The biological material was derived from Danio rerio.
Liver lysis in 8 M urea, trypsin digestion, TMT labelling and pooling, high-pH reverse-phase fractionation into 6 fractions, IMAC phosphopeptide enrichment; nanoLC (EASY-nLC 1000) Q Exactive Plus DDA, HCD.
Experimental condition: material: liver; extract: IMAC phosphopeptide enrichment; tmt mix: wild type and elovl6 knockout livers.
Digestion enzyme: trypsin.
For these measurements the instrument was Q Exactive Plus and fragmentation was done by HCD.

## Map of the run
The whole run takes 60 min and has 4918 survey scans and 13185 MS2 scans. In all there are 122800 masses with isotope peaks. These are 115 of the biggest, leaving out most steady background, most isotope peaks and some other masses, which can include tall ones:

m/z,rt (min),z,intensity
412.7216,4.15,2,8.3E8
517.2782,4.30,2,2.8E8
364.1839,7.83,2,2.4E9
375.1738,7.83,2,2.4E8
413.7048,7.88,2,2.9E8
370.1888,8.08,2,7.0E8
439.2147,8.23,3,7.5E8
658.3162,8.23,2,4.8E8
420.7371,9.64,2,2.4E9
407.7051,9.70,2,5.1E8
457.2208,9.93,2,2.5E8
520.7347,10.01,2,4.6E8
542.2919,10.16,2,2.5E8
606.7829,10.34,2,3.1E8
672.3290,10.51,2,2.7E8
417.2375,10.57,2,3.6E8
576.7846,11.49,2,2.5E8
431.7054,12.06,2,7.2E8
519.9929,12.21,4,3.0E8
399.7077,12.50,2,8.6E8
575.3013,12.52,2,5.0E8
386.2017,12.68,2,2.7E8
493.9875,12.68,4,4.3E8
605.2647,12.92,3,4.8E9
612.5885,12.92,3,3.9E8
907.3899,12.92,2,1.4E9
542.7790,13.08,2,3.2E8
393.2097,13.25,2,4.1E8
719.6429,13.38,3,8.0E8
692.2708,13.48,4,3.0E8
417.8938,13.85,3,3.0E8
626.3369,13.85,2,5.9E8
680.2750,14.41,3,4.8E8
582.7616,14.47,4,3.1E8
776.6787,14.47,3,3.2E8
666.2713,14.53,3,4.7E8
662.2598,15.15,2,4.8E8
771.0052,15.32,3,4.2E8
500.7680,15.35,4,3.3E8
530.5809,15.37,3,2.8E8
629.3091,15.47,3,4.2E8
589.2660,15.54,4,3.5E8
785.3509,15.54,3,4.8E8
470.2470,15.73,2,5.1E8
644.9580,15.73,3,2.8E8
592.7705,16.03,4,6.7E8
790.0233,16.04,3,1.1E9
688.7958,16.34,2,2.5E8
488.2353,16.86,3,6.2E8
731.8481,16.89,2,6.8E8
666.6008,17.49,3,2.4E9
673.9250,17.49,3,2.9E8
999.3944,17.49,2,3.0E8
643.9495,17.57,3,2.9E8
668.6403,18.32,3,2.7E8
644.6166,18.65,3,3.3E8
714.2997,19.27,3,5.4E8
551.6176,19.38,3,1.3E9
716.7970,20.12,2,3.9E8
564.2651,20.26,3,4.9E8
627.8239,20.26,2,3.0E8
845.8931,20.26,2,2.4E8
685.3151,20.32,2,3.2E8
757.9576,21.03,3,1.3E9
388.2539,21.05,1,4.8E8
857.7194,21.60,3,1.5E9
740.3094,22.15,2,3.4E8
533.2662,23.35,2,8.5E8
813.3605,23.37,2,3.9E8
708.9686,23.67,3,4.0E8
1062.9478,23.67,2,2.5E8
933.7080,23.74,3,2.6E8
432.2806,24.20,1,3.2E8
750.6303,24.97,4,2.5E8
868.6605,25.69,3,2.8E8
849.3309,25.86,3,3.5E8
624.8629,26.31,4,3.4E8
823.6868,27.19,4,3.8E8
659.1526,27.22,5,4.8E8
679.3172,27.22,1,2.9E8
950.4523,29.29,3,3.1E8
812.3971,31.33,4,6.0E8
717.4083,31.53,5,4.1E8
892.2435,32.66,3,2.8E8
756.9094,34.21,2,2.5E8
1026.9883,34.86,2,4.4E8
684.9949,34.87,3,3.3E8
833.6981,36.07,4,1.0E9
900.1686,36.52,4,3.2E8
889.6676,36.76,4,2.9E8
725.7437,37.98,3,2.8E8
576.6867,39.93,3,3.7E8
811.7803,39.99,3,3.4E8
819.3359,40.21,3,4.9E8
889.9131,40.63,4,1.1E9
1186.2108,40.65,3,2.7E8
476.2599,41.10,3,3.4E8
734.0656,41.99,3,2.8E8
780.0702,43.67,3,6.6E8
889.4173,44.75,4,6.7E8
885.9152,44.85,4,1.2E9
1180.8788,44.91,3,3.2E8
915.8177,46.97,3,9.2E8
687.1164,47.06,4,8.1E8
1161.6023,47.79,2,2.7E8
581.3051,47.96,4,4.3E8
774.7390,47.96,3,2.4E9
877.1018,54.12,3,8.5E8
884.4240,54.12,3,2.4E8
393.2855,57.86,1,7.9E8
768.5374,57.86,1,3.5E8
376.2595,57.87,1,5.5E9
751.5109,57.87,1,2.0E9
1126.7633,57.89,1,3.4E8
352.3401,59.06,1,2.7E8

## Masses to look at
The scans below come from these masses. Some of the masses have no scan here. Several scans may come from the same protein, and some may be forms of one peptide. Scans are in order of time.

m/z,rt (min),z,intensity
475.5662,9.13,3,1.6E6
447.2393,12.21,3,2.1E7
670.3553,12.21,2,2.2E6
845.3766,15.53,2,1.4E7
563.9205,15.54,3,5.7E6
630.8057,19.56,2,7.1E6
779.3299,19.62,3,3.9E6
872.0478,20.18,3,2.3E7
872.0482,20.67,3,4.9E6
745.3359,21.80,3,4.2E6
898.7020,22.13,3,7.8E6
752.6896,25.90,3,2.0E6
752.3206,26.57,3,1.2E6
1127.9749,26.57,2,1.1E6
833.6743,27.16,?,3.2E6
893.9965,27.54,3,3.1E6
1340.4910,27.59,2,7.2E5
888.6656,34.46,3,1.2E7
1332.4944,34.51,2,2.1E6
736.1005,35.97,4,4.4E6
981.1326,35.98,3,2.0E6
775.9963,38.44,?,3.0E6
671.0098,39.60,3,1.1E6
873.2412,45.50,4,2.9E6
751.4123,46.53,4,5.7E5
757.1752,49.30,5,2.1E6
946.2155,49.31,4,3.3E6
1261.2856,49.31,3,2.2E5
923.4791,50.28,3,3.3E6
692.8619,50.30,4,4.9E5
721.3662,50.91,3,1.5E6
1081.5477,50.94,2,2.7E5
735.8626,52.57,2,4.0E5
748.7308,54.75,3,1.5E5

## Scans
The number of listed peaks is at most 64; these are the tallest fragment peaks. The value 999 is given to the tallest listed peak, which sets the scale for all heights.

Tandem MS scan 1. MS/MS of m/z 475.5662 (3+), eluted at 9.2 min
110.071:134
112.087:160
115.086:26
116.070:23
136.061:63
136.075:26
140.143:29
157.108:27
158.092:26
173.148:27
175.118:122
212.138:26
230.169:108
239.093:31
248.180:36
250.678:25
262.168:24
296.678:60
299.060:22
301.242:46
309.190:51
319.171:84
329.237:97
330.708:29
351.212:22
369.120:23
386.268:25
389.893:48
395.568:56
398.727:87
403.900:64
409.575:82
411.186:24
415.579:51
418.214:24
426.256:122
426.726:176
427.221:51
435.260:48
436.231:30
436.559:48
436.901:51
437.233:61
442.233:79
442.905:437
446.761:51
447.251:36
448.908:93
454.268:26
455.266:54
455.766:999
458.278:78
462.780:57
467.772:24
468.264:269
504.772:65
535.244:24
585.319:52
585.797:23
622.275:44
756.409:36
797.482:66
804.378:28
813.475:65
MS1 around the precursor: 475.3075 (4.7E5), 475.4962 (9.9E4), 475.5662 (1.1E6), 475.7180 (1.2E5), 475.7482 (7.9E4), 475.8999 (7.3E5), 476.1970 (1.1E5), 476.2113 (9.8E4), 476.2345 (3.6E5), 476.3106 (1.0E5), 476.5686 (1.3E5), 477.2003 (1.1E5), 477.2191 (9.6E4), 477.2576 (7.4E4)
Leading candidate: [TMT6plex]-RHS[Phospho]LSTDGSR
Match confidence: 0.99
Lower-ranked matches: n/a
Fragment assignments: 110.071 [H immonium], 112.087 [R-NH3 immonium], 157.108 [y1-H2O], 158.092 [y1-NH3], 175.118 [y1], 230.169 [cleaved tag], 262.168 [b2++], 296.678 [b3-H3PO4++], 319.171 [y3], 386.268 [b1], 442.905 [p-H3PO4+++], 504.772 [b7-H3PO4++], 535.244 [y5], 622.275 [y6], 804.378 [y8-H3PO4]

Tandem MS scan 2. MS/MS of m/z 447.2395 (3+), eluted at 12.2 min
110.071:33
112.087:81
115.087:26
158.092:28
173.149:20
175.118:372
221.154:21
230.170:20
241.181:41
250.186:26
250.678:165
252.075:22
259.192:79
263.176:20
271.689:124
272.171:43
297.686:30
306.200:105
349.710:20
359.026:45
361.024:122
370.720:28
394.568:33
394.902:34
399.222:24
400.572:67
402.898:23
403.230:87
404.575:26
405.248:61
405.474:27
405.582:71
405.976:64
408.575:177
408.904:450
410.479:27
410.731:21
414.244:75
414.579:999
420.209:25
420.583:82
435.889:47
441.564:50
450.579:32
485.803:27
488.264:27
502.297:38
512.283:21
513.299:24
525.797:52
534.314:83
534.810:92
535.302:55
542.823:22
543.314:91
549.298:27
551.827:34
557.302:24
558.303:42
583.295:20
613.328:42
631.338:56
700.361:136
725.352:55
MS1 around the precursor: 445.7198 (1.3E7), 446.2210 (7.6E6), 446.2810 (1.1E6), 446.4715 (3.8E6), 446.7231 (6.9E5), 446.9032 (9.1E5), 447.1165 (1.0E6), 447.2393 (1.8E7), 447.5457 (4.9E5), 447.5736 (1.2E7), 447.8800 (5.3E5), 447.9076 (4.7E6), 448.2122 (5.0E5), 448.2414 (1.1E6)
Leading candidate: [TMT6plex]-RRS[Phospho]EVLDR
Match confidence: 0.99
Lower-ranked matches: n/a
Fragment assignments: 112.087 [R-NH3 immonium], 158.092 [y1-NH3], 175.118 [y1], 230.170 [cleaved tag], 263.176 [b2-NH3++], 271.689 [b2++], 306.200 [b3-H3PO4++], 370.720 [b4-H3PO4++], 403.230 [y3], 414.579 [p-H3PO4+++], 441.564 [p-NH3+++], 502.297 [y4], 534.314 [b7-H3PO4++], 583.295 [b7++], 613.328 [y5-H2O], 631.338 [y5], 700.361 [y6-H3PO4]

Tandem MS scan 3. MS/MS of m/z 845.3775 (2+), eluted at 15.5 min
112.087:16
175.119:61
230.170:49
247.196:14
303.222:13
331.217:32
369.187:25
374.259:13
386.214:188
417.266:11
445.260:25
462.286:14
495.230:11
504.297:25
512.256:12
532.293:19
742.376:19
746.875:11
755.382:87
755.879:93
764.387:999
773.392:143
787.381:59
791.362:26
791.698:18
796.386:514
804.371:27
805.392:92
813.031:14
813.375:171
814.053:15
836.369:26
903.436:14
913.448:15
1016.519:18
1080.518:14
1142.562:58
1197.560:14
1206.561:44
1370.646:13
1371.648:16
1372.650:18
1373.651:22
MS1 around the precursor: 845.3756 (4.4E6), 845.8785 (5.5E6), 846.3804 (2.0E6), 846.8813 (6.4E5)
Leading candidate: [TMT6plex]-TNSM[Oxidation]GSSGLGS[Phospho]PNR
Match confidence: 0.99
Lower-ranked matches: n/a
Fragment assignments: 112.087 [R-NH3 immonium], 175.119 [y1], 230.170 [cleaved tag], 303.222 [a1], 331.217 [b1], 369.187 [y3-NH3], 386.214 [y3], 417.266 [a2], 445.260 [b2], 504.297 [a3], 512.256 [y5-H3PO4], 532.293 [b3], 796.386 [p-H3PO4++], 813.375 [p-CH4SO++], 836.369 [p-H2O++], 903.436 [b8-CH4SO], 913.448 [y10-H3PO4], 1016.519 [b9-CH4SO], 1080.518 [b9], 1206.561 [b11-H3PO4]

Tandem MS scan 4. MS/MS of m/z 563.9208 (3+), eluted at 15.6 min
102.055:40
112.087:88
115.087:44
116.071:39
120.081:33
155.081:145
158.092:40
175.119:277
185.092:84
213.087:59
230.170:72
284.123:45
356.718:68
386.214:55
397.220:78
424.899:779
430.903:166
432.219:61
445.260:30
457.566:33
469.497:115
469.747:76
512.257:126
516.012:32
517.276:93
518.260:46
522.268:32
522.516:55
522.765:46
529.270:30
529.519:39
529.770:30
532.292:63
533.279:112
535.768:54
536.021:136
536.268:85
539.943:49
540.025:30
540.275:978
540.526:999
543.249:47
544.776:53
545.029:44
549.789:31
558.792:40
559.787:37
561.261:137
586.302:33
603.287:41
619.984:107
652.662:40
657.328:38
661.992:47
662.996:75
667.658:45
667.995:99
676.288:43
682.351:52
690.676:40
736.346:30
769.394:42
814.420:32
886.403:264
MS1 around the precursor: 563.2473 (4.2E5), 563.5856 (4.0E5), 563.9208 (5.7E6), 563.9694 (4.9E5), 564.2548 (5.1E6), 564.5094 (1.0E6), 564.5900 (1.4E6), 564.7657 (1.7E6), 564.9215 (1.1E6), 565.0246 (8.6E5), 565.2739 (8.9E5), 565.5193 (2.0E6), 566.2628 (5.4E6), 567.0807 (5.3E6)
Same neutral mass as scan 3, in a different charge state and at about the same time. Recurring here: scan 3's b2, b3, y1 and y3.
Leading candidate: [TMT6plex]-TNSM[Oxidation]GSSGLGS[Phospho]PNR
Match confidence: 0.90
Lower-ranked matches: n/a
Fragment assignments: 112.087 [R-NH3 immonium], 158.092 [y1-NH3], 175.119 [y1], 230.170 [cleaved tag], 386.214 [y3], 445.260 [b2], 512.257 [y5-H3PO4], 532.292 [b3], 736.346 [b5], 769.394 [y8-H3PO4]

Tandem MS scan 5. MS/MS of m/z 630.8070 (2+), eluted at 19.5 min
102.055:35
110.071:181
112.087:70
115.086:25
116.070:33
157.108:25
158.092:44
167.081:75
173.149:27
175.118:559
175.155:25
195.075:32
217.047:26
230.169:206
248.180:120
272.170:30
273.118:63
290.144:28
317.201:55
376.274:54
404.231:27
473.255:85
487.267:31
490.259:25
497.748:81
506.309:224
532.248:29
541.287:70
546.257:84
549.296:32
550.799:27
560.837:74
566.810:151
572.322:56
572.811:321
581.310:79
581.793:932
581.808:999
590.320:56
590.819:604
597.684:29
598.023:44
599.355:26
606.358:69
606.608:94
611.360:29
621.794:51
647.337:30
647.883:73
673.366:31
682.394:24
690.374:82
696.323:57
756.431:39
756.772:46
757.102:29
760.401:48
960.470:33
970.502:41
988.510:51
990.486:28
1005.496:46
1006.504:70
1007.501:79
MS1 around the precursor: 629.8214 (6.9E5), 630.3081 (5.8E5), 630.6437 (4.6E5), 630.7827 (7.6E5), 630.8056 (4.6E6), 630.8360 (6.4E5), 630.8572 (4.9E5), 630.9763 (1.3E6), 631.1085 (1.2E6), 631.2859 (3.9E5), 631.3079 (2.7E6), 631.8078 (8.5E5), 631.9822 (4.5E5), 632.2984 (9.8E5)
Leading candidate: [TMT6plex]-SSS[Phospho]VTSIDR
Match confidence: 0.95
Lower-ranked matches: n/a
Fragment assignments: 112.087 [R-NH3 immonium], 157.108 [y1-H2O], 158.092 [y1-NH3], 175.118 [y1], 230.169 [cleaved tag], 273.118 [y2-NH3], 290.144 [y2], 317.201 [b1], 404.231 [b2], 473.255 [b3-H3PO4], 490.259 [y4], 572.322 [b4-H3PO4], 581.808 [p-H3PO4++], 621.794 [p-H2O++], 673.366 [b5-H3PO4], 690.374 [y6], 760.401 [b6-H3PO4], 988.510 [b8-H3PO4]

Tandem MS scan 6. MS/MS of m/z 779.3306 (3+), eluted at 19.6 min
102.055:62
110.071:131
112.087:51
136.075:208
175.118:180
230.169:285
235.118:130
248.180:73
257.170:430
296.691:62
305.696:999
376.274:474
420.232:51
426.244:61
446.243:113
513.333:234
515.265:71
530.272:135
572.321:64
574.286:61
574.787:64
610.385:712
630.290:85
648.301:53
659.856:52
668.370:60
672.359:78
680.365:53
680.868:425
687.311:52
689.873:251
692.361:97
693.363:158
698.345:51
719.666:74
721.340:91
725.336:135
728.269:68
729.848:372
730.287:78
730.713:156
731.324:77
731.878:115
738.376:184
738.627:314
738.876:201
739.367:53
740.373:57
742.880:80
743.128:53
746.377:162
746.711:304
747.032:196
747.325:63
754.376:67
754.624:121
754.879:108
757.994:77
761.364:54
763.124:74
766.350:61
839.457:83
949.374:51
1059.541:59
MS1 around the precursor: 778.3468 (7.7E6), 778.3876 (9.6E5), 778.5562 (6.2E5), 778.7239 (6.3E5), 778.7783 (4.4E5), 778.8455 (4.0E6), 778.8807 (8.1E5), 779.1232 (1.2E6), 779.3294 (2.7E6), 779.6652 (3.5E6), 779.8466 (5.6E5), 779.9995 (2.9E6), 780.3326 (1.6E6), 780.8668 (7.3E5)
Leading candidate: [TMT6plex]-TDS[Phospho]DGM[Oxidation]DTEGYNDPHK[TMT6plex]
Match confidence: 0.95
Lower-ranked matches: n/a
Fragment assignments: 102.055 [E immonium], 110.071 [H immonium], 136.075 [Y immonium], 230.169 [cleaved tag], 235.118 [int(PH)], 257.170 [y2++], 305.696 [y3++], 376.274 [y1], 420.232 [y5++], 446.243 [b2], 513.333 [y2], 515.265 [b3-H3PO4], 530.272 [y7++], 610.385 [y3], 630.290 [b4-H3PO4], 687.311 [b5-H3PO4], 728.269 [b4], 757.994 [p-CH4SO+++], 839.457 [y5], 949.374 [b7-H3PO4], 1059.541 [y7]

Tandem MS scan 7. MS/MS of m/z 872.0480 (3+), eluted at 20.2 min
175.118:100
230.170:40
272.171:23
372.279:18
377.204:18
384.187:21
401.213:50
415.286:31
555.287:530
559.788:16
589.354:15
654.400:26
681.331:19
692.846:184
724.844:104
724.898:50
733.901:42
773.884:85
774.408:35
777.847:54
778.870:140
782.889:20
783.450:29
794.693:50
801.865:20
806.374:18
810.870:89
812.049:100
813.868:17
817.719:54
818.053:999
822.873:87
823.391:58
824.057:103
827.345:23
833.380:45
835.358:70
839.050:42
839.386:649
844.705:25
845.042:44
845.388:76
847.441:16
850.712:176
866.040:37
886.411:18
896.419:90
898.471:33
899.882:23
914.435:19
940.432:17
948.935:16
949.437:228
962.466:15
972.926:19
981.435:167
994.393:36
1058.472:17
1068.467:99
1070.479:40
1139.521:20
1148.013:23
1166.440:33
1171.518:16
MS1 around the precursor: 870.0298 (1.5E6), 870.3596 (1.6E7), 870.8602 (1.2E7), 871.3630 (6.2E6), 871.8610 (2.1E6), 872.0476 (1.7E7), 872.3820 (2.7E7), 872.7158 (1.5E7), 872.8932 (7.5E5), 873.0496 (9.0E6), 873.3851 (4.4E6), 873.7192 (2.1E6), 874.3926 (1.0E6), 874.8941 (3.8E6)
Leading candidate: [TMT6plex]-M[Oxidation]LVEEDRNTDGDSQGS[Phospho]PGPER
Match confidence: 0.95
Lower-ranked matches: [TMT6plex]-M[Oxidation]LVEEDRNTDGDS[Phospho]QGSPGPER (0.05)
Fragment assignments (best match): 175.118 [y1], 230.170 [cleaved tag], 377.204 [b1], 384.187 [y3-NH3], 401.213 [y3], 555.287 [y5], 559.788 [b7++], 589.354 [b3], 654.400 [b4-CH4SO], 681.331 [y7-H3PO4], 724.844 [b10++], 777.847 [y15-H3PO4++], 801.865 [b12-H2O++], 810.870 [b12++], 835.358 [y16-H3PO4++], 839.386 [p-H3PO4+++], 845.388 [b13-H2O++], 847.441 [b5], 850.712 [p-CH4SO+++], 866.040 [p-H2O+++], 896.419 [y9-H3PO4], 898.471 [b6-CH4SO], 899.882 [y17-H3PO4++], 962.466 [b6], 981.435 [b16-H3PO4++], 994.393 [y9], 1058.472 [b18-H3PO4++], 1068.467 [y11-H3PO4], 1070.479 [y20-H3PO4++], 1166.440 [y11], 1171.518 [b20-H3PO4++]

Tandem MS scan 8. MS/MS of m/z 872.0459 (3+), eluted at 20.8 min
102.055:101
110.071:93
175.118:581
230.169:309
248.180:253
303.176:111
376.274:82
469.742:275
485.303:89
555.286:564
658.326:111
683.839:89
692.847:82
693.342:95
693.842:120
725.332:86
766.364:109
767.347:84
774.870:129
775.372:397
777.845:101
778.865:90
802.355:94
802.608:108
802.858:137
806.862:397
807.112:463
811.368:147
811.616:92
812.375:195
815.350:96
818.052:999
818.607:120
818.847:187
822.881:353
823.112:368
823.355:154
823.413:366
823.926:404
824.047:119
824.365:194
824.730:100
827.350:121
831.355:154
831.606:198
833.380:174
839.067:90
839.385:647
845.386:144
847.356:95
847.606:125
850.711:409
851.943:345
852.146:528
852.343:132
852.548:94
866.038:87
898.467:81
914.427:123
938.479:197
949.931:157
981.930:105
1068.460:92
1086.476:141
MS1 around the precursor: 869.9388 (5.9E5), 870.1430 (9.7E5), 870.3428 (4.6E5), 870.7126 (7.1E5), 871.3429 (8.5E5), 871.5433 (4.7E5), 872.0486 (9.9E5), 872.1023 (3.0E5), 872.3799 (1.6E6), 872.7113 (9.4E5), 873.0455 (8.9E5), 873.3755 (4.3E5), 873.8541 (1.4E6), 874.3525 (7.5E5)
Leading candidate: [TMT6plex]-M[Oxidation]LVEEDRNT[Phospho]DGDSQGSPGPER
Match confidence: 0.90
Lower-ranked matches: n/a
Fragment assignments: 102.055 [E immonium], 175.118 [y1], 230.169 [cleaved tag], 555.286 [y5], 658.326 [b9-H3PO4++], 777.845 [y15-H3PO4++], 839.385 [p-H3PO4+++], 845.386 [b13-H3PO4++], 850.711 [p-CH4SO+++], 866.038 [p-H2O+++], 898.467 [b6-CH4SO], 914.427 [y9], 1068.460 [y11-H2O], 1086.476 [y11]

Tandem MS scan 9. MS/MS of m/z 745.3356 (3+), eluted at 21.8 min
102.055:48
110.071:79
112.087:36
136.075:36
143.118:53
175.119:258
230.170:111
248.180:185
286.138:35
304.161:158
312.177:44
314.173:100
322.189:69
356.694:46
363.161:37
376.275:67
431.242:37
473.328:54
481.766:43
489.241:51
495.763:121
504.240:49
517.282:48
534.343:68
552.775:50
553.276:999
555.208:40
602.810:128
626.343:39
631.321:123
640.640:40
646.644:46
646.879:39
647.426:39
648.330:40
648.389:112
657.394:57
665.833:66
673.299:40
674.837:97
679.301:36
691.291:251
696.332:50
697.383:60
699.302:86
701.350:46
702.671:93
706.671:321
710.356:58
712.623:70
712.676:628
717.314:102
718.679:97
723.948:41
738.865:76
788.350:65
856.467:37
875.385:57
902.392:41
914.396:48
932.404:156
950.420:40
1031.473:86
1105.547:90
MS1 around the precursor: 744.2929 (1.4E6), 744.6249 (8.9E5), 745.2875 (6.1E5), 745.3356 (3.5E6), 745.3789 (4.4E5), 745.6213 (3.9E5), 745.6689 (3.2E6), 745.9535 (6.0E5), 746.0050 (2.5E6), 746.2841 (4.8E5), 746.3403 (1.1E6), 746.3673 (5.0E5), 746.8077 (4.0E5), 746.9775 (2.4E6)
Leading candidate: [TMT6plex]-RQEFAEDVGSAGSS[Phospho]AEER
Match confidence: 0.65
Lower-ranked matches: [TMT6plex]-RQEFAEDVGSAGS[Phospho]SAEER (0.35)
Fragment assignments (best match): 102.055 [E immonium], 112.087 [R-NH3 immonium], 175.119 [y1], 230.170 [cleaved tag], 304.161 [y2], 322.189 [b3++], 431.242 [b5++], 495.763 [b6++], 504.240 [y4], 553.276 [b7++], 602.810 [b8++], 626.343 [b3-NH3], 631.321 [b9++], 665.833 [b10-H2O++], 674.837 [b10++], 701.350 [b11-H2O++], 710.356 [b11++], 712.676 [p-H3PO4+++], 717.314 [y7-H3PO4], 738.865 [b12++], 788.350 [y8-H3PO4], 875.385 [y9-H3PO4], 932.404 [y10-H3PO4], 1031.473 [y11-H3PO4], 1105.547 [b7]

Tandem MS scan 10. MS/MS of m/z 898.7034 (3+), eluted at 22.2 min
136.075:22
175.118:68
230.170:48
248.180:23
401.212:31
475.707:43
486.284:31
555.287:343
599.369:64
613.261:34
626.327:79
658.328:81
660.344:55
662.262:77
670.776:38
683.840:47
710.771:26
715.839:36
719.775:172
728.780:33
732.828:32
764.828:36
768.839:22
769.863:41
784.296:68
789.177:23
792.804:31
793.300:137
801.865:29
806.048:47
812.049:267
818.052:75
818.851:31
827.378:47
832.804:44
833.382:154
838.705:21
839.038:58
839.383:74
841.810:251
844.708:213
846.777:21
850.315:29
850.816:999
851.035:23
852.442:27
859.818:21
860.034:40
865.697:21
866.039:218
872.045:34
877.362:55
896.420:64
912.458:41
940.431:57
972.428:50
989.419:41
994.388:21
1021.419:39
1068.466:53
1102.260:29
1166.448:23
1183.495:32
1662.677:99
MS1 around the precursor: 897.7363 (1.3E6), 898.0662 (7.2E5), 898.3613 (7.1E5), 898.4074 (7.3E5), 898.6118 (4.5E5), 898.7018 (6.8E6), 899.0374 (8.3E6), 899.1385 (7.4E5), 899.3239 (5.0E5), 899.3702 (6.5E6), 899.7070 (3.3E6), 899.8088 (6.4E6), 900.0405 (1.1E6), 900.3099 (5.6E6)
Against scan 7, the neutral mass is about 79.97 Da heavier. Shared peaks include scan 7's y1, y3, y5, y9 and y11. Shifted by that mass, divided by the ion's charge: scan 7's b10++ to 764.828.
Leading candidate: [TMT6plex]-M[Oxidation]LVEEDRNT[Phospho]DGDSQGS[Phospho]PGPER
Match confidence: 0.80
Lower-ranked matches: [TMT6plex]-M[Oxidation]LVEEDRNT[Phospho]DGDS[Phospho]QGSPGPER (0.05)
Fragment assignments (best match): 175.118 [y1], 230.170 [cleaved tag], 401.212 [y3], 555.287 [y5], 658.328 [b9-H3PO4++], 715.839 [b10-H3PO4++], 764.828 [b10++], 801.865 [b12-H3PO4++], 866.039 [p-H3PO4+++], 877.362 [p-CH4SO+++], 896.420 [y9-H3PO4], 994.388 [y9], 1021.419 [b16-H3PO4++], 1068.466 [y11-H3PO4], 1166.448 [y11], 1183.495 [y12-H3PO4]

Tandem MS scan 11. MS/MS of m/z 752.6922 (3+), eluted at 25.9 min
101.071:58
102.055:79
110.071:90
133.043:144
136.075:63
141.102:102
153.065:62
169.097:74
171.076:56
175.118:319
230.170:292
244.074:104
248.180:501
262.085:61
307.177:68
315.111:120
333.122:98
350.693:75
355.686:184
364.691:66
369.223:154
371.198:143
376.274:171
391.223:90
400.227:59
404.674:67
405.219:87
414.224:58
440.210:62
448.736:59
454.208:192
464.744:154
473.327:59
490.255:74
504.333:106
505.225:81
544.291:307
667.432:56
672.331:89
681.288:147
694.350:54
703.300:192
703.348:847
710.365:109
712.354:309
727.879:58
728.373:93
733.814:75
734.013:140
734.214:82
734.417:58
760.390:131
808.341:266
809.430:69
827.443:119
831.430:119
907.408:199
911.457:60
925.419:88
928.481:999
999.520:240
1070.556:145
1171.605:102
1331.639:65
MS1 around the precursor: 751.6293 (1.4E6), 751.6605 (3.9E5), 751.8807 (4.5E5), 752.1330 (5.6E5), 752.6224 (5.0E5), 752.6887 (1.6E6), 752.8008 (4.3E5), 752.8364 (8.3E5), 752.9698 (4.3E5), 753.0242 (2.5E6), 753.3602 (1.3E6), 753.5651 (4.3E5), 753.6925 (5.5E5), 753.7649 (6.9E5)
Leading candidate: [TMT6plex]-SSAS[Phospho]PSVC[Carbamidomethyl]TAAPANTEQIR
Match confidence: 0.80
Lower-ranked matches: [TMT6plex]-S[Phospho]SASPSVC[Carbamidomethyl]TAAPANTEQIR (0.10); [TMT6plex]-SS[Phospho]ASPSVC[Carbamidomethyl]TAAPANTEQIR (0.10)
Fragment assignments (best match): 101.071 [Q immonium], 102.055 [E immonium], 133.043 [C(cam) immonium], 175.118 [y1], 230.170 [cleaved tag], 315.111 [int(C[Carbamidomethyl]TA-H2O)], 333.122 [int(C[Carbamidomethyl]TA)], 464.744 [y8++], 544.291 [b4-H3PO4], 728.373 [b6-H3PO4], 760.390 [y6], 808.341 [b6-H2O], 827.443 [b7-H3PO4], 831.430 [y7], 907.408 [b7-H2O], 911.457 [y8-NH3], 925.419 [b7], 928.481 [y8], 999.520 [y9], 1070.556 [y10], 1171.605 [y11], 1331.639 [y12]

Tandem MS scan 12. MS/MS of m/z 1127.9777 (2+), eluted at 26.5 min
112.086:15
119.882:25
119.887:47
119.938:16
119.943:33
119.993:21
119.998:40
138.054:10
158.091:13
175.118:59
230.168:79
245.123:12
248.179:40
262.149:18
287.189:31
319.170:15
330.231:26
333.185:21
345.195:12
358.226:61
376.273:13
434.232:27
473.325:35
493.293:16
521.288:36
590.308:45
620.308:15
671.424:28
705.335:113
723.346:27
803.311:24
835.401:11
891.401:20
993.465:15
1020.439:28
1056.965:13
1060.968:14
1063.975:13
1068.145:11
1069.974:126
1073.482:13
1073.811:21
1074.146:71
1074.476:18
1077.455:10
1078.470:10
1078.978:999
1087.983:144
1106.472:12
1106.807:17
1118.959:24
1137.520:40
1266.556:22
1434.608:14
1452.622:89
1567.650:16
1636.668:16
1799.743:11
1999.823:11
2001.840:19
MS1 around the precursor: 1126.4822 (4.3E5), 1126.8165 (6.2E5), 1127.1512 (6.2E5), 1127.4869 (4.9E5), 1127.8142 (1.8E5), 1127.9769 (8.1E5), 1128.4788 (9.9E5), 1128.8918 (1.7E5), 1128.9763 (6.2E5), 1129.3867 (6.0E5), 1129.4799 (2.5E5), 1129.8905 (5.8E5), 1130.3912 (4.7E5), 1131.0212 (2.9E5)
Leading candidate: [TMT6plex]-GAYS[Phospho]DGEEGSSAQSWTASR
Match confidence: 0.99
Lower-ranked matches: n/a
Fragment assignments: 112.086 [R-NH3 immonium], 158.091 [y1-NH3], 175.118 [y1], 230.168 [cleaved tag], 245.123 [y2-NH3], 262.149 [y2], 287.189 [b1], 330.231 [a2], 333.185 [y3], 358.226 [b2], 434.232 [y4], 493.293 [a3], 521.288 [b3], 590.308 [b4-H3PO4], 620.308 [y5], 705.335 [b5-H3PO4], 803.311 [b5], 835.401 [y7], 891.401 [b7-H3PO4], 993.465 [y9], 1020.439 [b8-H3PO4], 1077.455 [b9-H3PO4], 1078.978 [p-H3PO4++], 1118.959 [p-H2O++], 1137.520 [y11], 1266.556 [y12], 1434.608 [y14-H2O], 1452.622 [y14], 1567.650 [y15], 1636.668 [y16-H3PO4], 1799.743 [y17-H3PO4]

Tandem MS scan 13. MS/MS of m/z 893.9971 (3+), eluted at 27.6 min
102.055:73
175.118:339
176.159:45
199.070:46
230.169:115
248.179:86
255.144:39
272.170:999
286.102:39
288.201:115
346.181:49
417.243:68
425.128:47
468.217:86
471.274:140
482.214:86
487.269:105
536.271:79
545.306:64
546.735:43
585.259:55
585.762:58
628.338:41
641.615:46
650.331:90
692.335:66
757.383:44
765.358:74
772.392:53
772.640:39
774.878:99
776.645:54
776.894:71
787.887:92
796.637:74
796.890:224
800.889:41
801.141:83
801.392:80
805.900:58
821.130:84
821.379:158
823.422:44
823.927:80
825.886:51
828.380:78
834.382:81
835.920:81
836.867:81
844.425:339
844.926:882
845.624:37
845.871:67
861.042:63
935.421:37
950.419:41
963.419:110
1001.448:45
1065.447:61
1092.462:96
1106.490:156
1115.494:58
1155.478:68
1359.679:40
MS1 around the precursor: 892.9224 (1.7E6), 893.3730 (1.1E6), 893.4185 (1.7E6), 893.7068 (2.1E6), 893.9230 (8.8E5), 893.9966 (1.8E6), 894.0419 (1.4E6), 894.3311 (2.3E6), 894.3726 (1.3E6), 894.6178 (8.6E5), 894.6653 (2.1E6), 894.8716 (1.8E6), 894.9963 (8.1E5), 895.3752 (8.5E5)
Leading candidate: [TMT6plex]-AGEYDS[Phospho]EEES[Phospho]EDEEM[Oxidation]QEIR
Match confidence: 0.99
Lower-ranked matches: n/a
Fragment assignments: 102.055 [E immonium], 175.118 [y1], 230.169 [cleaved tag], 288.201 [y2], 417.243 [y3], 487.269 [b3], 545.306 [y4], 628.338 [y5-CH4SO], 650.331 [b4], 692.335 [y5], 757.383 [y6-CH4SO], 765.358 [b5], 821.379 [y6], 834.382 [b6-H3PO4], 950.419 [y7], 963.419 [b7-H3PO4], 1001.448 [y8-CH4SO], 1065.447 [y8], 1092.462 [b8-H3PO4]

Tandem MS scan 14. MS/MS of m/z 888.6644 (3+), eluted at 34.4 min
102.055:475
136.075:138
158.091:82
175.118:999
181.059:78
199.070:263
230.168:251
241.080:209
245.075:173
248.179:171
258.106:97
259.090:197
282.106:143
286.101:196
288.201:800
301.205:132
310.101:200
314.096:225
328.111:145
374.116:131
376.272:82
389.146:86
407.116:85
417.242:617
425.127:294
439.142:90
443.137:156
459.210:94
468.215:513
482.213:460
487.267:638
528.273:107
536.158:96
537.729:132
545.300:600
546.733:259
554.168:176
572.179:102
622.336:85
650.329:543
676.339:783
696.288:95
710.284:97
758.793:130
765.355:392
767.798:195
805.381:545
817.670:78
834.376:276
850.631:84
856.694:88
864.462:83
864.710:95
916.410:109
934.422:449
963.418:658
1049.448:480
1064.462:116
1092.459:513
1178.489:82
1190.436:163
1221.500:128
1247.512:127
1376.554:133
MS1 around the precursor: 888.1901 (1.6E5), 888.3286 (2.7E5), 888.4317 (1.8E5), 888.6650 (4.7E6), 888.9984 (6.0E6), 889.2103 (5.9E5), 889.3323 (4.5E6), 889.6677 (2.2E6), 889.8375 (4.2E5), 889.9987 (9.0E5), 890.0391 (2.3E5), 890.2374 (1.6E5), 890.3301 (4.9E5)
Relative to scan 13, this peptide measures about 16.00 Da lighter. Recurring here: scan 13's b3, b4, b5, y1, y2, y3 and y4. Shifted by that mass: that scan's y5 to 676.339, y6 to 805.381, y7 to 934.422, y8 to 1049.448.
Leading candidate: [TMT6plex]-AGEYDS[Phospho]EEES[Phospho]EDEEMQEIR
Match confidence: 0.99
Lower-ranked matches: n/a
Fragment assignments: 102.055 [E immonium], 136.075 [Y immonium], 158.091 [y1-NH3], 175.118 [y1], 230.168 [cleaved tag], 241.080 [int(EE-H2O)], 245.075 [int(ED)], 258.106 [int(QE)], 259.090 [int(EE)], 288.201 [y2], 301.205 [b1], 374.116 [int(EDE)], 389.146 [int(EMQ)], 417.242 [y3], 487.267 [b3], 528.273 [y4-NH3], 545.300 [y4], 622.336 [a4], 650.329 [b4], 676.339 [y5], 765.355 [b5], 805.381 [y6], 834.376 [b6-H3PO4], 916.410 [y7-H2O], 934.422 [y7], 963.418 [b7-H3PO4], 1049.448 [y8], 1092.459 [b8-H3PO4], 1178.489 [y9], 1190.436 [b8], 1221.500 [b9-H3PO4], 1247.512 [y10-H3PO4], 1376.554 [y11-H3PO4]

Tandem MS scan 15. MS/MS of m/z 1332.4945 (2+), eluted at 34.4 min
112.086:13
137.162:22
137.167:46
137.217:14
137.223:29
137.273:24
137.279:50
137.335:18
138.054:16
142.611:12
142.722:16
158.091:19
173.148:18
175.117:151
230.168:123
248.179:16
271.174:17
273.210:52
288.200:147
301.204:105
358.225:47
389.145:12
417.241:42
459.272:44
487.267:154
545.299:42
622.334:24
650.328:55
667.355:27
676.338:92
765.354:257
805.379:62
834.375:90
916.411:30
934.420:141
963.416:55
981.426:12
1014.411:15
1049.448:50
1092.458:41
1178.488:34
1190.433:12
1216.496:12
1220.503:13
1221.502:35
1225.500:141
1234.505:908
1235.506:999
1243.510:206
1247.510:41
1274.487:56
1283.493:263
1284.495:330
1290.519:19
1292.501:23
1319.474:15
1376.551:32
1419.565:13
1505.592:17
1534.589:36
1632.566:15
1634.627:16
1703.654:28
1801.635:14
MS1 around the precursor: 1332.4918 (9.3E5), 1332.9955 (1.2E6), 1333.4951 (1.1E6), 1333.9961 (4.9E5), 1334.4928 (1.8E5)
The same neutral mass as scan 14, at another charge and at about the same time. The peaks in common include scan 14's y2, y3, y4, y5, y6, y7, y8 and y9.
Leading candidate: [TMT6plex]-AGEYDS[Phospho]EEES[Phospho]EDEEMQEIR
Match confidence: 0.99
Lower-ranked matches: n/a
Fragment assignments: 112.086 [R-NH3 immonium], 158.091 [y1-NH3], 175.117 [y1], 230.168 [cleaved tag], 271.174 [y2-NH3], 273.210 [a1], 288.200 [y2], 301.204 [b1], 358.225 [b2], 389.145 [int(EMQ)], 417.241 [y3], 459.272 [a3], 487.267 [b3], 545.299 [y4], 622.334 [a4], 650.328 [b4], 676.338 [y5], 765.354 [b5], 805.379 [y6], 834.375 [b6-H3PO4], 916.411 [y7-H2O], 934.420 [y7], 963.416 [b7-H3PO4], 1049.448 [y8], 1092.458 [b8-H3PO4], 1178.488 [y9], 1190.433 [b8], 1221.502 [b9-H3PO4], 1247.510 [y10-H3PO4], 1283.493 [p-H3PO4++], 1319.474 [b9], 1376.551 [y11-H3PO4], 1505.592 [y12-H3PO4], 1632.566 [b12-H3PO4], 1634.627 [y13-H3PO4], 1801.635 [y14-H3PO4]

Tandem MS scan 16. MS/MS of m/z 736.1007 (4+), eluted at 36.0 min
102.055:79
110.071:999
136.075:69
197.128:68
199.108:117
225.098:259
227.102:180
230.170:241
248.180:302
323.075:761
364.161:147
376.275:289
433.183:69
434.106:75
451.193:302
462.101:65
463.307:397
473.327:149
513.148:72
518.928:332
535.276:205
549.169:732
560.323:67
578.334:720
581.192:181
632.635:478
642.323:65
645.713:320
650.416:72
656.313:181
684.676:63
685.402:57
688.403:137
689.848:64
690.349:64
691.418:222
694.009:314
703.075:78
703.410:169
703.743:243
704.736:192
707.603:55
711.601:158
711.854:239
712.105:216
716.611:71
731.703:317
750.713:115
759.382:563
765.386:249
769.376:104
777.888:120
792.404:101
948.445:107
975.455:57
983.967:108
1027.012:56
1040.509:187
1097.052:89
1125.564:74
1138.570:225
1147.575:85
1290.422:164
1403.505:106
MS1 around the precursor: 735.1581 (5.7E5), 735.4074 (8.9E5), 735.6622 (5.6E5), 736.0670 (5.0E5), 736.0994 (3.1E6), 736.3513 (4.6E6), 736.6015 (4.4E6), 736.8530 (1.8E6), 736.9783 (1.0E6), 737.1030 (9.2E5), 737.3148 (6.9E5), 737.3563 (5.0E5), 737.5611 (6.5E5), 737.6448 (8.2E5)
Leading candidate: [TMT6plex]-ERPENVDVDRDPEDALLTVPEHS[Phospho]
Match confidence: 0.90
Lower-ranked matches: n/a
Fragment assignments: 102.055 [E immonium], 110.071 [H immonium], 197.128 [int(VP)], 199.108 [int(PE-CO)], 225.098 [y2-H3PO4], 227.102 [int(PE)], 230.170 [cleaved tag], 323.075 [y2], 364.161 [int(PEH)], 434.106 [y3-H2O], 451.193 [y4-H3PO4], 518.928 [b11+++], 535.276 [b7++], 549.169 [y4], 632.635 [b14+++], 642.323 [b9++], 656.313 [b15+++], 694.009 [b16+++], 711.601 [p-H3PO4++++], 711.854 [b10-NH3++], 731.703 [b17+++], 765.386 [b18+++], 769.376 [b11-NH3++], 777.888 [b11++], 948.445 [b14++], 975.455 [y8], 983.967 [b15++], 1040.509 [b16++], 1097.052 [b17++], 1138.570 [b18-H2O++], 1147.575 [b18++]

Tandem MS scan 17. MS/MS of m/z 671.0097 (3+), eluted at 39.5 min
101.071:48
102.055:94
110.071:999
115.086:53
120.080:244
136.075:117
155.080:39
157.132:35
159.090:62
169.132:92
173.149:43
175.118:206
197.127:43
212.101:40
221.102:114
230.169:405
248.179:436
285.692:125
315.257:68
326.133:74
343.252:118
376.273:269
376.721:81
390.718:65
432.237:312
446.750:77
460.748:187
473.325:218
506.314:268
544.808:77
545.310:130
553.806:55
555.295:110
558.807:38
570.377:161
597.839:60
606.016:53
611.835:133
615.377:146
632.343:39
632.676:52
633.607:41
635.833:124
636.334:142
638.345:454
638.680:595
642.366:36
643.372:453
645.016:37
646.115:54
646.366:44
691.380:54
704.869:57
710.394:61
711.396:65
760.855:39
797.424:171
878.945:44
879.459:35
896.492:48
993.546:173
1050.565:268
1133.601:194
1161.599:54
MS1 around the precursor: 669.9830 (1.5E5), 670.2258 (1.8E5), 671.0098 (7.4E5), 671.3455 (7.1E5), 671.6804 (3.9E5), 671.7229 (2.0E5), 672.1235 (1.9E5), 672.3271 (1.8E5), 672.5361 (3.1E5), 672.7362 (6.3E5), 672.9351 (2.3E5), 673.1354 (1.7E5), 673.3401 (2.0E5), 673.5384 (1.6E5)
Leading candidate: [TMT6plex]-IYHHT[Phospho]GPVSGFFALR
Match confidence: 0.99
Lower-ranked matches: n/a
Fragment assignments: 110.071 [H immonium], 120.080 [F immonium], 136.075 [Y immonium], 155.080 [int(GP)], 169.132 [int(PV-CO)], 175.118 [y1], 197.127 [int(PV)], 230.169 [cleaved tag], 315.257 [a1], 343.252 [b1], 390.718 [b4++], 432.237 [b5-H3PO4++], 460.748 [b6-H3PO4++], 506.314 [b2], 558.807 [b8-H3PO4++], 615.377 [a3], 635.833 [y12-H3PO4++], 636.334 [y12-H3PO4++ isotope], 638.345 [p-H3PO4+++], 638.680 [p-H3PO4+++ isotope], 643.372 [b3], 710.394 [y6], 797.424 [y7], 879.459 [y8-NH3], 896.492 [y8], 993.546 [y9], 1050.565 [y10], 1133.601 [y11-H3PO4]

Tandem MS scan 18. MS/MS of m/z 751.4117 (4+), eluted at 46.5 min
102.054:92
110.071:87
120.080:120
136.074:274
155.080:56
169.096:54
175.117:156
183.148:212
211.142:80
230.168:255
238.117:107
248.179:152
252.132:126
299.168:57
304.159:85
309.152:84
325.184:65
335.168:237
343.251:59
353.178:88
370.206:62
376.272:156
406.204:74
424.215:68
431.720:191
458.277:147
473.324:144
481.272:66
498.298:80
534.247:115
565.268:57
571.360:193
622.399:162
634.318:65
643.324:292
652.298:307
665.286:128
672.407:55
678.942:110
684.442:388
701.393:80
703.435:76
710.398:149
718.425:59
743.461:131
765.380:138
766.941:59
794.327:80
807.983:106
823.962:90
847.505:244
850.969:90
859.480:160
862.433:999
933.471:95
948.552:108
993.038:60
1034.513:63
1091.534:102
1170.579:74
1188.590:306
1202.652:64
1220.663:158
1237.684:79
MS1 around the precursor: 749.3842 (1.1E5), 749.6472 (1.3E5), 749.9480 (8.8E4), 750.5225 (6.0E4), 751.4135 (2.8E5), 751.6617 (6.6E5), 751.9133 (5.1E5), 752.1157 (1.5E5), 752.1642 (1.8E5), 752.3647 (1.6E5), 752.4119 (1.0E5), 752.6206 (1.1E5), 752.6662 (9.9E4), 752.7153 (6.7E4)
Leading candidate: IDILYTGSQK[TMT6plex]ALNAPPGTAPISFNER
Match confidence: 0.99
Lower-ranked matches: n/a
Fragment assignments: 102.054 [E immonium], 120.080 [F immonium], 136.074 [Y immonium], 155.080 [int(PG)], 169.096 [int(AP)], 175.117 [y1], 183.148 [int(PI-CO)], 211.142 [int(PI)], 230.168 [cleaved tag], 252.132 [int(PPG)], 299.168 [int(ALN)], 304.159 [y2], 353.178 [int(PPGT)], 370.206 [int(ALNA)], 424.215 [int(PPGTA)], 431.720 [y7++], 565.268 [y4], 634.318 [y12-H2O++], 643.324 [y12++], 652.298 [y5], 710.398 [b11++], 765.380 [y6], 766.941 [b12++], 823.962 [b13++], 850.969 [b14-NH3++], 859.480 [b14++], 862.433 [y7], 933.471 [y8], 1034.513 [y9], 1091.534 [y10], 1170.579 [y11-H2O], 1188.590 [y11]

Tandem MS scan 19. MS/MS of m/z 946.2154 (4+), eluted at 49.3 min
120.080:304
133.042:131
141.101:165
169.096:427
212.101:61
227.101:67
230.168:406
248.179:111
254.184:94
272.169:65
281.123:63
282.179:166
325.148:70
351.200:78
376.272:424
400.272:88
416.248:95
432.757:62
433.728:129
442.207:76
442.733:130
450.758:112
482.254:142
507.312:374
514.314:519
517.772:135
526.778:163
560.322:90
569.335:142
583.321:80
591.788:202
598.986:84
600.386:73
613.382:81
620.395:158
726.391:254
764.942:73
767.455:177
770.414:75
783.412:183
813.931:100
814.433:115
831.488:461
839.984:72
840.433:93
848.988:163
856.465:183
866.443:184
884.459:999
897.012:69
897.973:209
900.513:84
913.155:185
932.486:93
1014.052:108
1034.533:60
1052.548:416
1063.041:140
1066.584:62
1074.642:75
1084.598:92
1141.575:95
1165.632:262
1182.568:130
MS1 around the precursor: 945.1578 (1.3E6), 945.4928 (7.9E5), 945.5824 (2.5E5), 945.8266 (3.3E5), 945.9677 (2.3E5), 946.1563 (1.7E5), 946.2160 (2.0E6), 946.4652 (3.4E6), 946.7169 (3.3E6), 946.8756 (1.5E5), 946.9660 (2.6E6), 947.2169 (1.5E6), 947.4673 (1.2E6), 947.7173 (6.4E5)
Leading candidate: [TMT6plex]-GLNPDGTPAIC[Carbamidomethyl]SFGGFS[Phospho]PASK[TMT6plex]PSS[Phospho]PNIMK[TMT6plex]
Match confidence: 0.98
Lower-ranked matches: n/a
Fragment assignments: 120.080 [F immonium], 133.042 [C(cam) immonium], 141.101 [int(PA-CO)], 169.096 [int(PA)], 212.101 [int(NP)], 230.168 [cleaved tag], 282.179 [int(PAI)], 376.272 [y1], 400.272 [b2], 416.248 [y5++], 442.207 [int(PAIC[Carbamidomethyl])], 450.758 [y6-H3PO4++], 507.312 [y2], 514.314 [b3], 591.788 [y8++], 598.986 [y12+++], 613.382 [int(PASK[TMT6plex])], 620.395 [y3], 726.391 [b5], 764.942 [y10-H3PO4++], 770.414 [y9++], 783.412 [b6], 813.931 [y10++], 814.433 [y10++ isotope], 831.488 [y5], 848.988 [y12-H3PO4++], 856.465 [a7], 866.443 [b7-H2O], 884.459 [b7], 897.973 [y12++], 900.513 [y6-H3PO4], 932.486 [y13-H3PO4++], 1034.533 [b9-H2O], 1052.548 [b9], 1063.041 [y16-H3PO4++], 1084.598 [y8-H3PO4], 1165.632 [b10], 1182.568 [y8]

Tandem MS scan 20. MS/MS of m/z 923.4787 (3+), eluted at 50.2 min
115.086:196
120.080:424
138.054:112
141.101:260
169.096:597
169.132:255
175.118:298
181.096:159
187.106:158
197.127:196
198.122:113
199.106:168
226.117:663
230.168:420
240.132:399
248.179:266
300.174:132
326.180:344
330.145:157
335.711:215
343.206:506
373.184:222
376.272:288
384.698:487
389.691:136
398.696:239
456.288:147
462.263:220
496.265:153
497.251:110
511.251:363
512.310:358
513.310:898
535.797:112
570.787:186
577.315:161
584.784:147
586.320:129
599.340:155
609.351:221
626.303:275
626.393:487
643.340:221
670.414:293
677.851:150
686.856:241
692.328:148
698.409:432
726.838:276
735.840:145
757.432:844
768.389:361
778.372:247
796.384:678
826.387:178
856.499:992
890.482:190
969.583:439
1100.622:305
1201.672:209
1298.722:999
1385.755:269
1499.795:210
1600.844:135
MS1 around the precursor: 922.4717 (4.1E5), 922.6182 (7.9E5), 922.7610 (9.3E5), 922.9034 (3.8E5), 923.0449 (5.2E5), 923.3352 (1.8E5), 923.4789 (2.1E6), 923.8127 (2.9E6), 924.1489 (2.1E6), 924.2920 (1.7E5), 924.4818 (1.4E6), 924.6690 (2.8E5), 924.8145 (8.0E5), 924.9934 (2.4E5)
Leading candidate: [TMT6plex]-RGS[Phospho]SVPQFTNSPTMIVMIGLPAR
Match confidence: 0.85
Lower-ranked matches: [TMT6plex]-RGSS[Phospho]VPQFTNSPTMIVMIGLPAR (0.10)
Fragment assignments (best match): 120.080 [F immonium], 141.101 [int(PA-CO)], 169.096 [int(PA)], 169.132 [int(VP-CO)], 175.118 [y1], 181.096 [int(PT-H2O)], 187.106 [int(SV)], 197.127 [int(VP)], 198.122 [int(PQ-CO)], 199.106 [int(PT)], 226.117 [int(PQ)], 230.168 [cleaved tag], 300.174 [b4-H3PO4++], 326.180 [y3-NH3], 330.145 [int(PTM)], 343.206 [y3], 373.184 [int(PQF)], 389.691 [b5-H2O++], 398.696 [b5++], 456.288 [y4], 462.263 [b7-H3PO4++], 511.251 [b7++], 512.310 [b3-H3PO4], 513.310 [y5], 535.797 [b8-H3PO4++], 584.784 [b8++], 586.320 [b9-H3PO4++], 599.340 [b4-H3PO4], 626.303 [b9-H2O++], 626.393 [y6], 643.340 [b10-H3PO4++], 686.856 [b11-H3PO4++], 692.328 [b10++], 698.409 [b5-H3PO4], 726.838 [b11-H2O++], 735.840 [b11++], 757.432 [y7], 768.389 [a5], 778.372 [b5-H2O], 796.384 [b5], 826.387 [b13-NH3++], 856.499 [y8], 969.583 [y9], 1100.622 [y10], 1201.672 [y11], 1298.722 [y12], 1385.755 [y13], 1499.795 [y14], 1600.844 [y15]

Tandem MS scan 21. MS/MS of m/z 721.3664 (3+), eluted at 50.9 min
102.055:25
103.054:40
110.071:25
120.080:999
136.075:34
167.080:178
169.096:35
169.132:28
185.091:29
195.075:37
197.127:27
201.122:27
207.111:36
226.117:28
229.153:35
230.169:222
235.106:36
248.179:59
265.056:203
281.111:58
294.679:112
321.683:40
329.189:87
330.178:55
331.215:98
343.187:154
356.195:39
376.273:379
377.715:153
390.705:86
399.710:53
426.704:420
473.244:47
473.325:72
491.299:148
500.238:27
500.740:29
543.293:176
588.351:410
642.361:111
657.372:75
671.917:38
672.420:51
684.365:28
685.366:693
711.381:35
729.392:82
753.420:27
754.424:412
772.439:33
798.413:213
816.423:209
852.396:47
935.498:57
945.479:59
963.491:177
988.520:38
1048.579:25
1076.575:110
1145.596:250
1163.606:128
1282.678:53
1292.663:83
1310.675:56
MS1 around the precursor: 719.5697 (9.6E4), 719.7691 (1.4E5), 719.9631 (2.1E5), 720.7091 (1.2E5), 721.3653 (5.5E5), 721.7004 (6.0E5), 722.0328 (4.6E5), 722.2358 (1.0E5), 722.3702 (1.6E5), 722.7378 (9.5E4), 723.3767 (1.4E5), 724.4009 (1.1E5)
Leading candidate: [TMT6plex]-TPDVSSFLSFPS[Phospho]PDK[TMT6plex]
Match confidence: 0.99
Lower-ranked matches: n/a
Fragment assignments: 120.080 [F immonium], 201.122 [int(LS)], 207.111 [int(SF-CO)], 230.169 [cleaved tag], 235.106 [int(SF)], 265.056 [int(PS[Phospho])], 294.679 [y3++], 329.189 [y4-H3PO4++], 331.215 [b1], 376.273 [y1], 377.715 [y5-H3PO4++], 426.704 [y5++], 491.299 [y2], 500.238 [y6++], 500.740 [y6++ isotope], 543.293 [b3], 588.351 [y3], 642.361 [b4], 657.372 [y4-H3PO4], 711.381 [b5-H2O], 729.392 [b5], 754.424 [y5-H3PO4], 798.413 [b6-H2O], 816.423 [b6], 852.396 [y5], 935.498 [a7], 945.479 [b7-H2O], 963.491 [b7], 988.520 [y7-H3PO4], 1048.579 [a8], 1076.575 [b8], 1145.596 [b9-H2O], 1163.606 [b9], 1282.678 [a10], 1292.663 [b10-H2O], 1310.675 [b10]

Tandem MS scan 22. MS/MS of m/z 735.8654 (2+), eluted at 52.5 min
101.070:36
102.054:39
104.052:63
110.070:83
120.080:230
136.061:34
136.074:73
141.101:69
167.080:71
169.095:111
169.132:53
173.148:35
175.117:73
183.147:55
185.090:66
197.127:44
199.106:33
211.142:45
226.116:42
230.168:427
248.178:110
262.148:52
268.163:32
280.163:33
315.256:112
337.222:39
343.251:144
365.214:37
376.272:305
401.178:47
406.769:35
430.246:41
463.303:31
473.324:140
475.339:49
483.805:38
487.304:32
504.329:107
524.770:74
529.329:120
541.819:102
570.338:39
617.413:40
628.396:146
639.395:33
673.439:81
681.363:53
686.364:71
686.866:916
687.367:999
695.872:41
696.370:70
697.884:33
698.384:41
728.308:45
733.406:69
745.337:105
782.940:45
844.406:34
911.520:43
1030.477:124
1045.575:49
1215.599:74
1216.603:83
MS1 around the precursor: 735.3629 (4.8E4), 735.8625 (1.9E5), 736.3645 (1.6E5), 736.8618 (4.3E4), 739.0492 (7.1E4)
Leading candidate: [TMT6plex]-IWVPWMS[Phospho]SR
Match confidence: 0.65
Lower-ranked matches: anything else (0.35)
Fragment assignments: 104.052 [M immonium], 175.117 [y1], 230.168 [cleaved tag], 262.148 [y2], 315.256 [a1], 343.251 [b1], 529.329 [b2], 628.396 [b3], 686.866 [p-H3PO4++], 687.367 [p-H3PO4++ isotope], 745.337 [y6-H3PO4], 844.406 [y7-H3PO4], 911.520 [b5], 1030.477 [y8-H3PO4]

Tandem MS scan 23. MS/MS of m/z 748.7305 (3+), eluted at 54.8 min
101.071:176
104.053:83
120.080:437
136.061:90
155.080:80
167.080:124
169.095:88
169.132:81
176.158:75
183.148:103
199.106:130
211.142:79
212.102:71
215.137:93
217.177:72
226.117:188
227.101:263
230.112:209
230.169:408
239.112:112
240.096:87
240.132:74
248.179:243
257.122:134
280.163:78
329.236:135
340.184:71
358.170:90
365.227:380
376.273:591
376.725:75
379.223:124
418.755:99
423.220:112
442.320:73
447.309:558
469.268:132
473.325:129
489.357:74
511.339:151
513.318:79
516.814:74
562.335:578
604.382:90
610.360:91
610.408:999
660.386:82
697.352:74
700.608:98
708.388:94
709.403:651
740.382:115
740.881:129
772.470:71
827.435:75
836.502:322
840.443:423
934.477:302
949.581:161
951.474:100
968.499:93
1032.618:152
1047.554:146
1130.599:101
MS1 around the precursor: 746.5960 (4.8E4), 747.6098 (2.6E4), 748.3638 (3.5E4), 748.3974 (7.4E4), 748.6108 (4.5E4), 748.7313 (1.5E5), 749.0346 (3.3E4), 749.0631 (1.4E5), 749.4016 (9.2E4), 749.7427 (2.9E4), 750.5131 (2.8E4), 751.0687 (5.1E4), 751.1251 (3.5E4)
Leading candidate: [TMT6plex]-VLS[Phospho]VPELTQQMFDAK[TMT6plex]
Match confidence: 0.99
Lower-ranked matches: n/a
Fragment assignments: 101.071 [Q immonium], 104.053 [M immonium], 120.080 [F immonium], 199.106 [int(PE-CO)], 212.102 [int(TQ-H2O)], 215.137 [int(LT)], 227.101 [int(PE)], 230.112 [int(TQ)], 230.169 [cleaved tag], 257.122 [int(QQ)], 329.236 [b1], 340.184 [int(PEL)], 358.170 [int(TQQ)], 376.273 [y1], 442.320 [b2], 447.309 [y2], 511.339 [b3-H3PO4], 562.335 [y3], 610.408 [b4-H3PO4], 708.388 [b4], 709.403 [y4], 836.502 [b6-H3PO4], 840.443 [y5], 934.477 [b6], 949.581 [b7-H3PO4], 951.474 [y6-NH3], 968.499 [y6], 1047.554 [b7], 1130.599 [b8-H2O]

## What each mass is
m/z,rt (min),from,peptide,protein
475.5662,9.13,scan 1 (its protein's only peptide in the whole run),[TMT6plex]-RHS[Phospho]LSTDGSR,A-kinase anchor protein 13 isoform X1 (A0AC58G3A1) (rests on one peptide)
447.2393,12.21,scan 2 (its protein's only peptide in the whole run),[TMT6plex]-RRS[Phospho]EVLDR,sptan1 (rests on one peptide)
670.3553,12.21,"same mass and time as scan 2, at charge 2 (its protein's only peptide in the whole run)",[TMT6plex]-RRS[Phospho]EVLDR,sptan1 (rests on one peptide)
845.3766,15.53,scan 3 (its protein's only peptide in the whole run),[TMT6plex]-TNSM[Oxidation]GSSGLGS[Phospho]PNR,cnot2 (rests on one peptide)
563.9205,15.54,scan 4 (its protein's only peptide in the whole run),[TMT6plex]-TNSM[Oxidation]GSSGLGS[Phospho]PNR,cnot2 (rests on one peptide)
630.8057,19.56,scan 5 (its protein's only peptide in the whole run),[TMT6plex]-SSS[Phospho]VTSIDR,stxbp5b (rests on one peptide)
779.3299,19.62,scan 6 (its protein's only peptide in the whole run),[TMT6plex]-TDS[Phospho]DGM[Oxidation]DTEGYNDPHK[TMT6plex],hnrnpl (rests on one peptide)
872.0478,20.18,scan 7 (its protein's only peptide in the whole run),[TMT6plex]-M[Oxidation]LVEEDRNTDGDSQGS[Phospho]PGPER (site uncertain),unc93b1 (rests on one peptide)
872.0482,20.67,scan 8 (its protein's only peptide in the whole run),[TMT6plex]-M[Oxidation]LVEEDRNT[Phospho]DGDSQGSPGPER,unc93b1 (rests on one peptide)
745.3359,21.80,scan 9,[TMT6plex]-RQEFAEDVGSAGSS[Phospho]AEER (site uncertain),tjap1
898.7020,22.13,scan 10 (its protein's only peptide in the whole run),[TMT6plex]-M[Oxidation]LVEEDRNT[Phospho]DGDSQGS[Phospho]PGPER (site uncertain),unc93b1 (rests on one peptide)
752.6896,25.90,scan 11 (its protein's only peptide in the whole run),[TMT6plex]-SSAS[Phospho]PSVC[Carbamidomethyl]TAAPANTEQIR (site uncertain),sbno1 (rests on one peptide)
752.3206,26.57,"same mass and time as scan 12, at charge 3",[TMT6plex]-GAYS[Phospho]DGEEGSSAQSWTASR,tjap1
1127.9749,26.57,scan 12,[TMT6plex]-GAYS[Phospho]DGEEGSSAQSWTASR,tjap1
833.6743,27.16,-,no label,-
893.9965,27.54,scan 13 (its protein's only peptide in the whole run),[TMT6plex]-AGEYDS[Phospho]EEES[Phospho]EDEEM[Oxidation]QEIR,gtpbp4 (rests on one peptide)
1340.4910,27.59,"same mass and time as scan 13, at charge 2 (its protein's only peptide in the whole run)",[TMT6plex]-AGEYDS[Phospho]EEES[Phospho]EDEEM[Oxidation]QEIR,gtpbp4 (rests on one peptide)
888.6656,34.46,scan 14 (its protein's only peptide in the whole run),[TMT6plex]-AGEYDS[Phospho]EEES[Phospho]EDEEMQEIR,gtpbp4 (rests on one peptide)
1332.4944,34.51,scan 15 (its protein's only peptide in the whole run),[TMT6plex]-AGEYDS[Phospho]EEES[Phospho]EDEEMQEIR,gtpbp4 (rests on one peptide)
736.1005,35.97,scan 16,[TMT6plex]-ERPENVDVDRDPEDALLTVPEHS[Phospho],si:dkey-96f10.1
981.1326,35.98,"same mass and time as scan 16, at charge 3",[TMT6plex]-ERPENVDVDRDPEDALLTVPEHS[Phospho],si:dkey-96f10.1
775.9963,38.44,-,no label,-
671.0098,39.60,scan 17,[TMT6plex]-IYHHT[Phospho]GPVSGFFALR,agxtb
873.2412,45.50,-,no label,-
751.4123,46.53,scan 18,IDILYTGSQK[TMT6plex]ALNAPPGTAPISFNER,agxtb
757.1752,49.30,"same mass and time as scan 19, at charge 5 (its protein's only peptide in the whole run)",[TMT6plex]-GLNPDGTPAIC[Carbamidomethyl]SFGGFS[Phospho]PASK[TMT6plex]PSS[Phospho]PNIMK[TMT6plex],ccnl1a (rests on one peptide)
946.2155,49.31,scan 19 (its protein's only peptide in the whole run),[TMT6plex]-GLNPDGTPAIC[Carbamidomethyl]SFGGFS[Phospho]PASK[TMT6plex]PSS[Phospho]PNIMK[TMT6plex],ccnl1a (rests on one peptide)
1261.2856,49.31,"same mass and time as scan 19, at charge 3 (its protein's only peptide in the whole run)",[TMT6plex]-GLNPDGTPAIC[Carbamidomethyl]SFGGFS[Phospho]PASK[TMT6plex]PSS[Phospho]PNIMK[TMT6plex],ccnl1a (rests on one peptide)
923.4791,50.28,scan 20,[TMT6plex]-RGS[Phospho]SVPQFTNSPTMIVMIGLPAR (site uncertain),si:dkey-96f10.1
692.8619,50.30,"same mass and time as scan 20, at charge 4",[TMT6plex]-RGS[Phospho]SVPQFTNSPTMIVMIGLPAR (site uncertain),si:dkey-96f10.1
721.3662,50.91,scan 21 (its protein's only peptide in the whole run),[TMT6plex]-TPDVSSFLSFPS[Phospho]PDK[TMT6plex],rangap1a (rests on one peptide)
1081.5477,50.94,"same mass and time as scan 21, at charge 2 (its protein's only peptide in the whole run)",[TMT6plex]-TPDVSSFLSFPS[Phospho]PDK[TMT6plex],rangap1a (rests on one peptide)
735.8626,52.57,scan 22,[TMT6plex]-IWVPWMS[Phospho]SR (uncertain),"si:dkey-96f10.1, if the peptide is right"
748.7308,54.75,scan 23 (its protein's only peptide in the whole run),[TMT6plex]-VLS[Phospho]VPELTQQMFDAK[TMT6plex],wu:fj33a08 (rests on one peptide)

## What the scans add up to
- Scans 9 and 12: 2 peptides of Tight junction-associated protein 1 isoform X1 (tjap1, A0AC58H1N8). These scans cover residues 940-958 and 1020-1037 of its 1099 residues.
- Scans 16 and 20: 2 peptides of 6-phosphofructo-2-kinase/fructose-2, 6-bisphosphatase isoform X1 (si:dkey-96f10.1, A0A8M1RL50). These scans cover residues 24-46 and 443-465 of its 465 residues. Scan 22 may belong here too.
- Scans 17 and 18: 2 peptides of Alanine--glyoxylate aminotransferase (agxtb, Q6PHK4). These scans cover residues 230-255 and 290-304 of its 423 residues.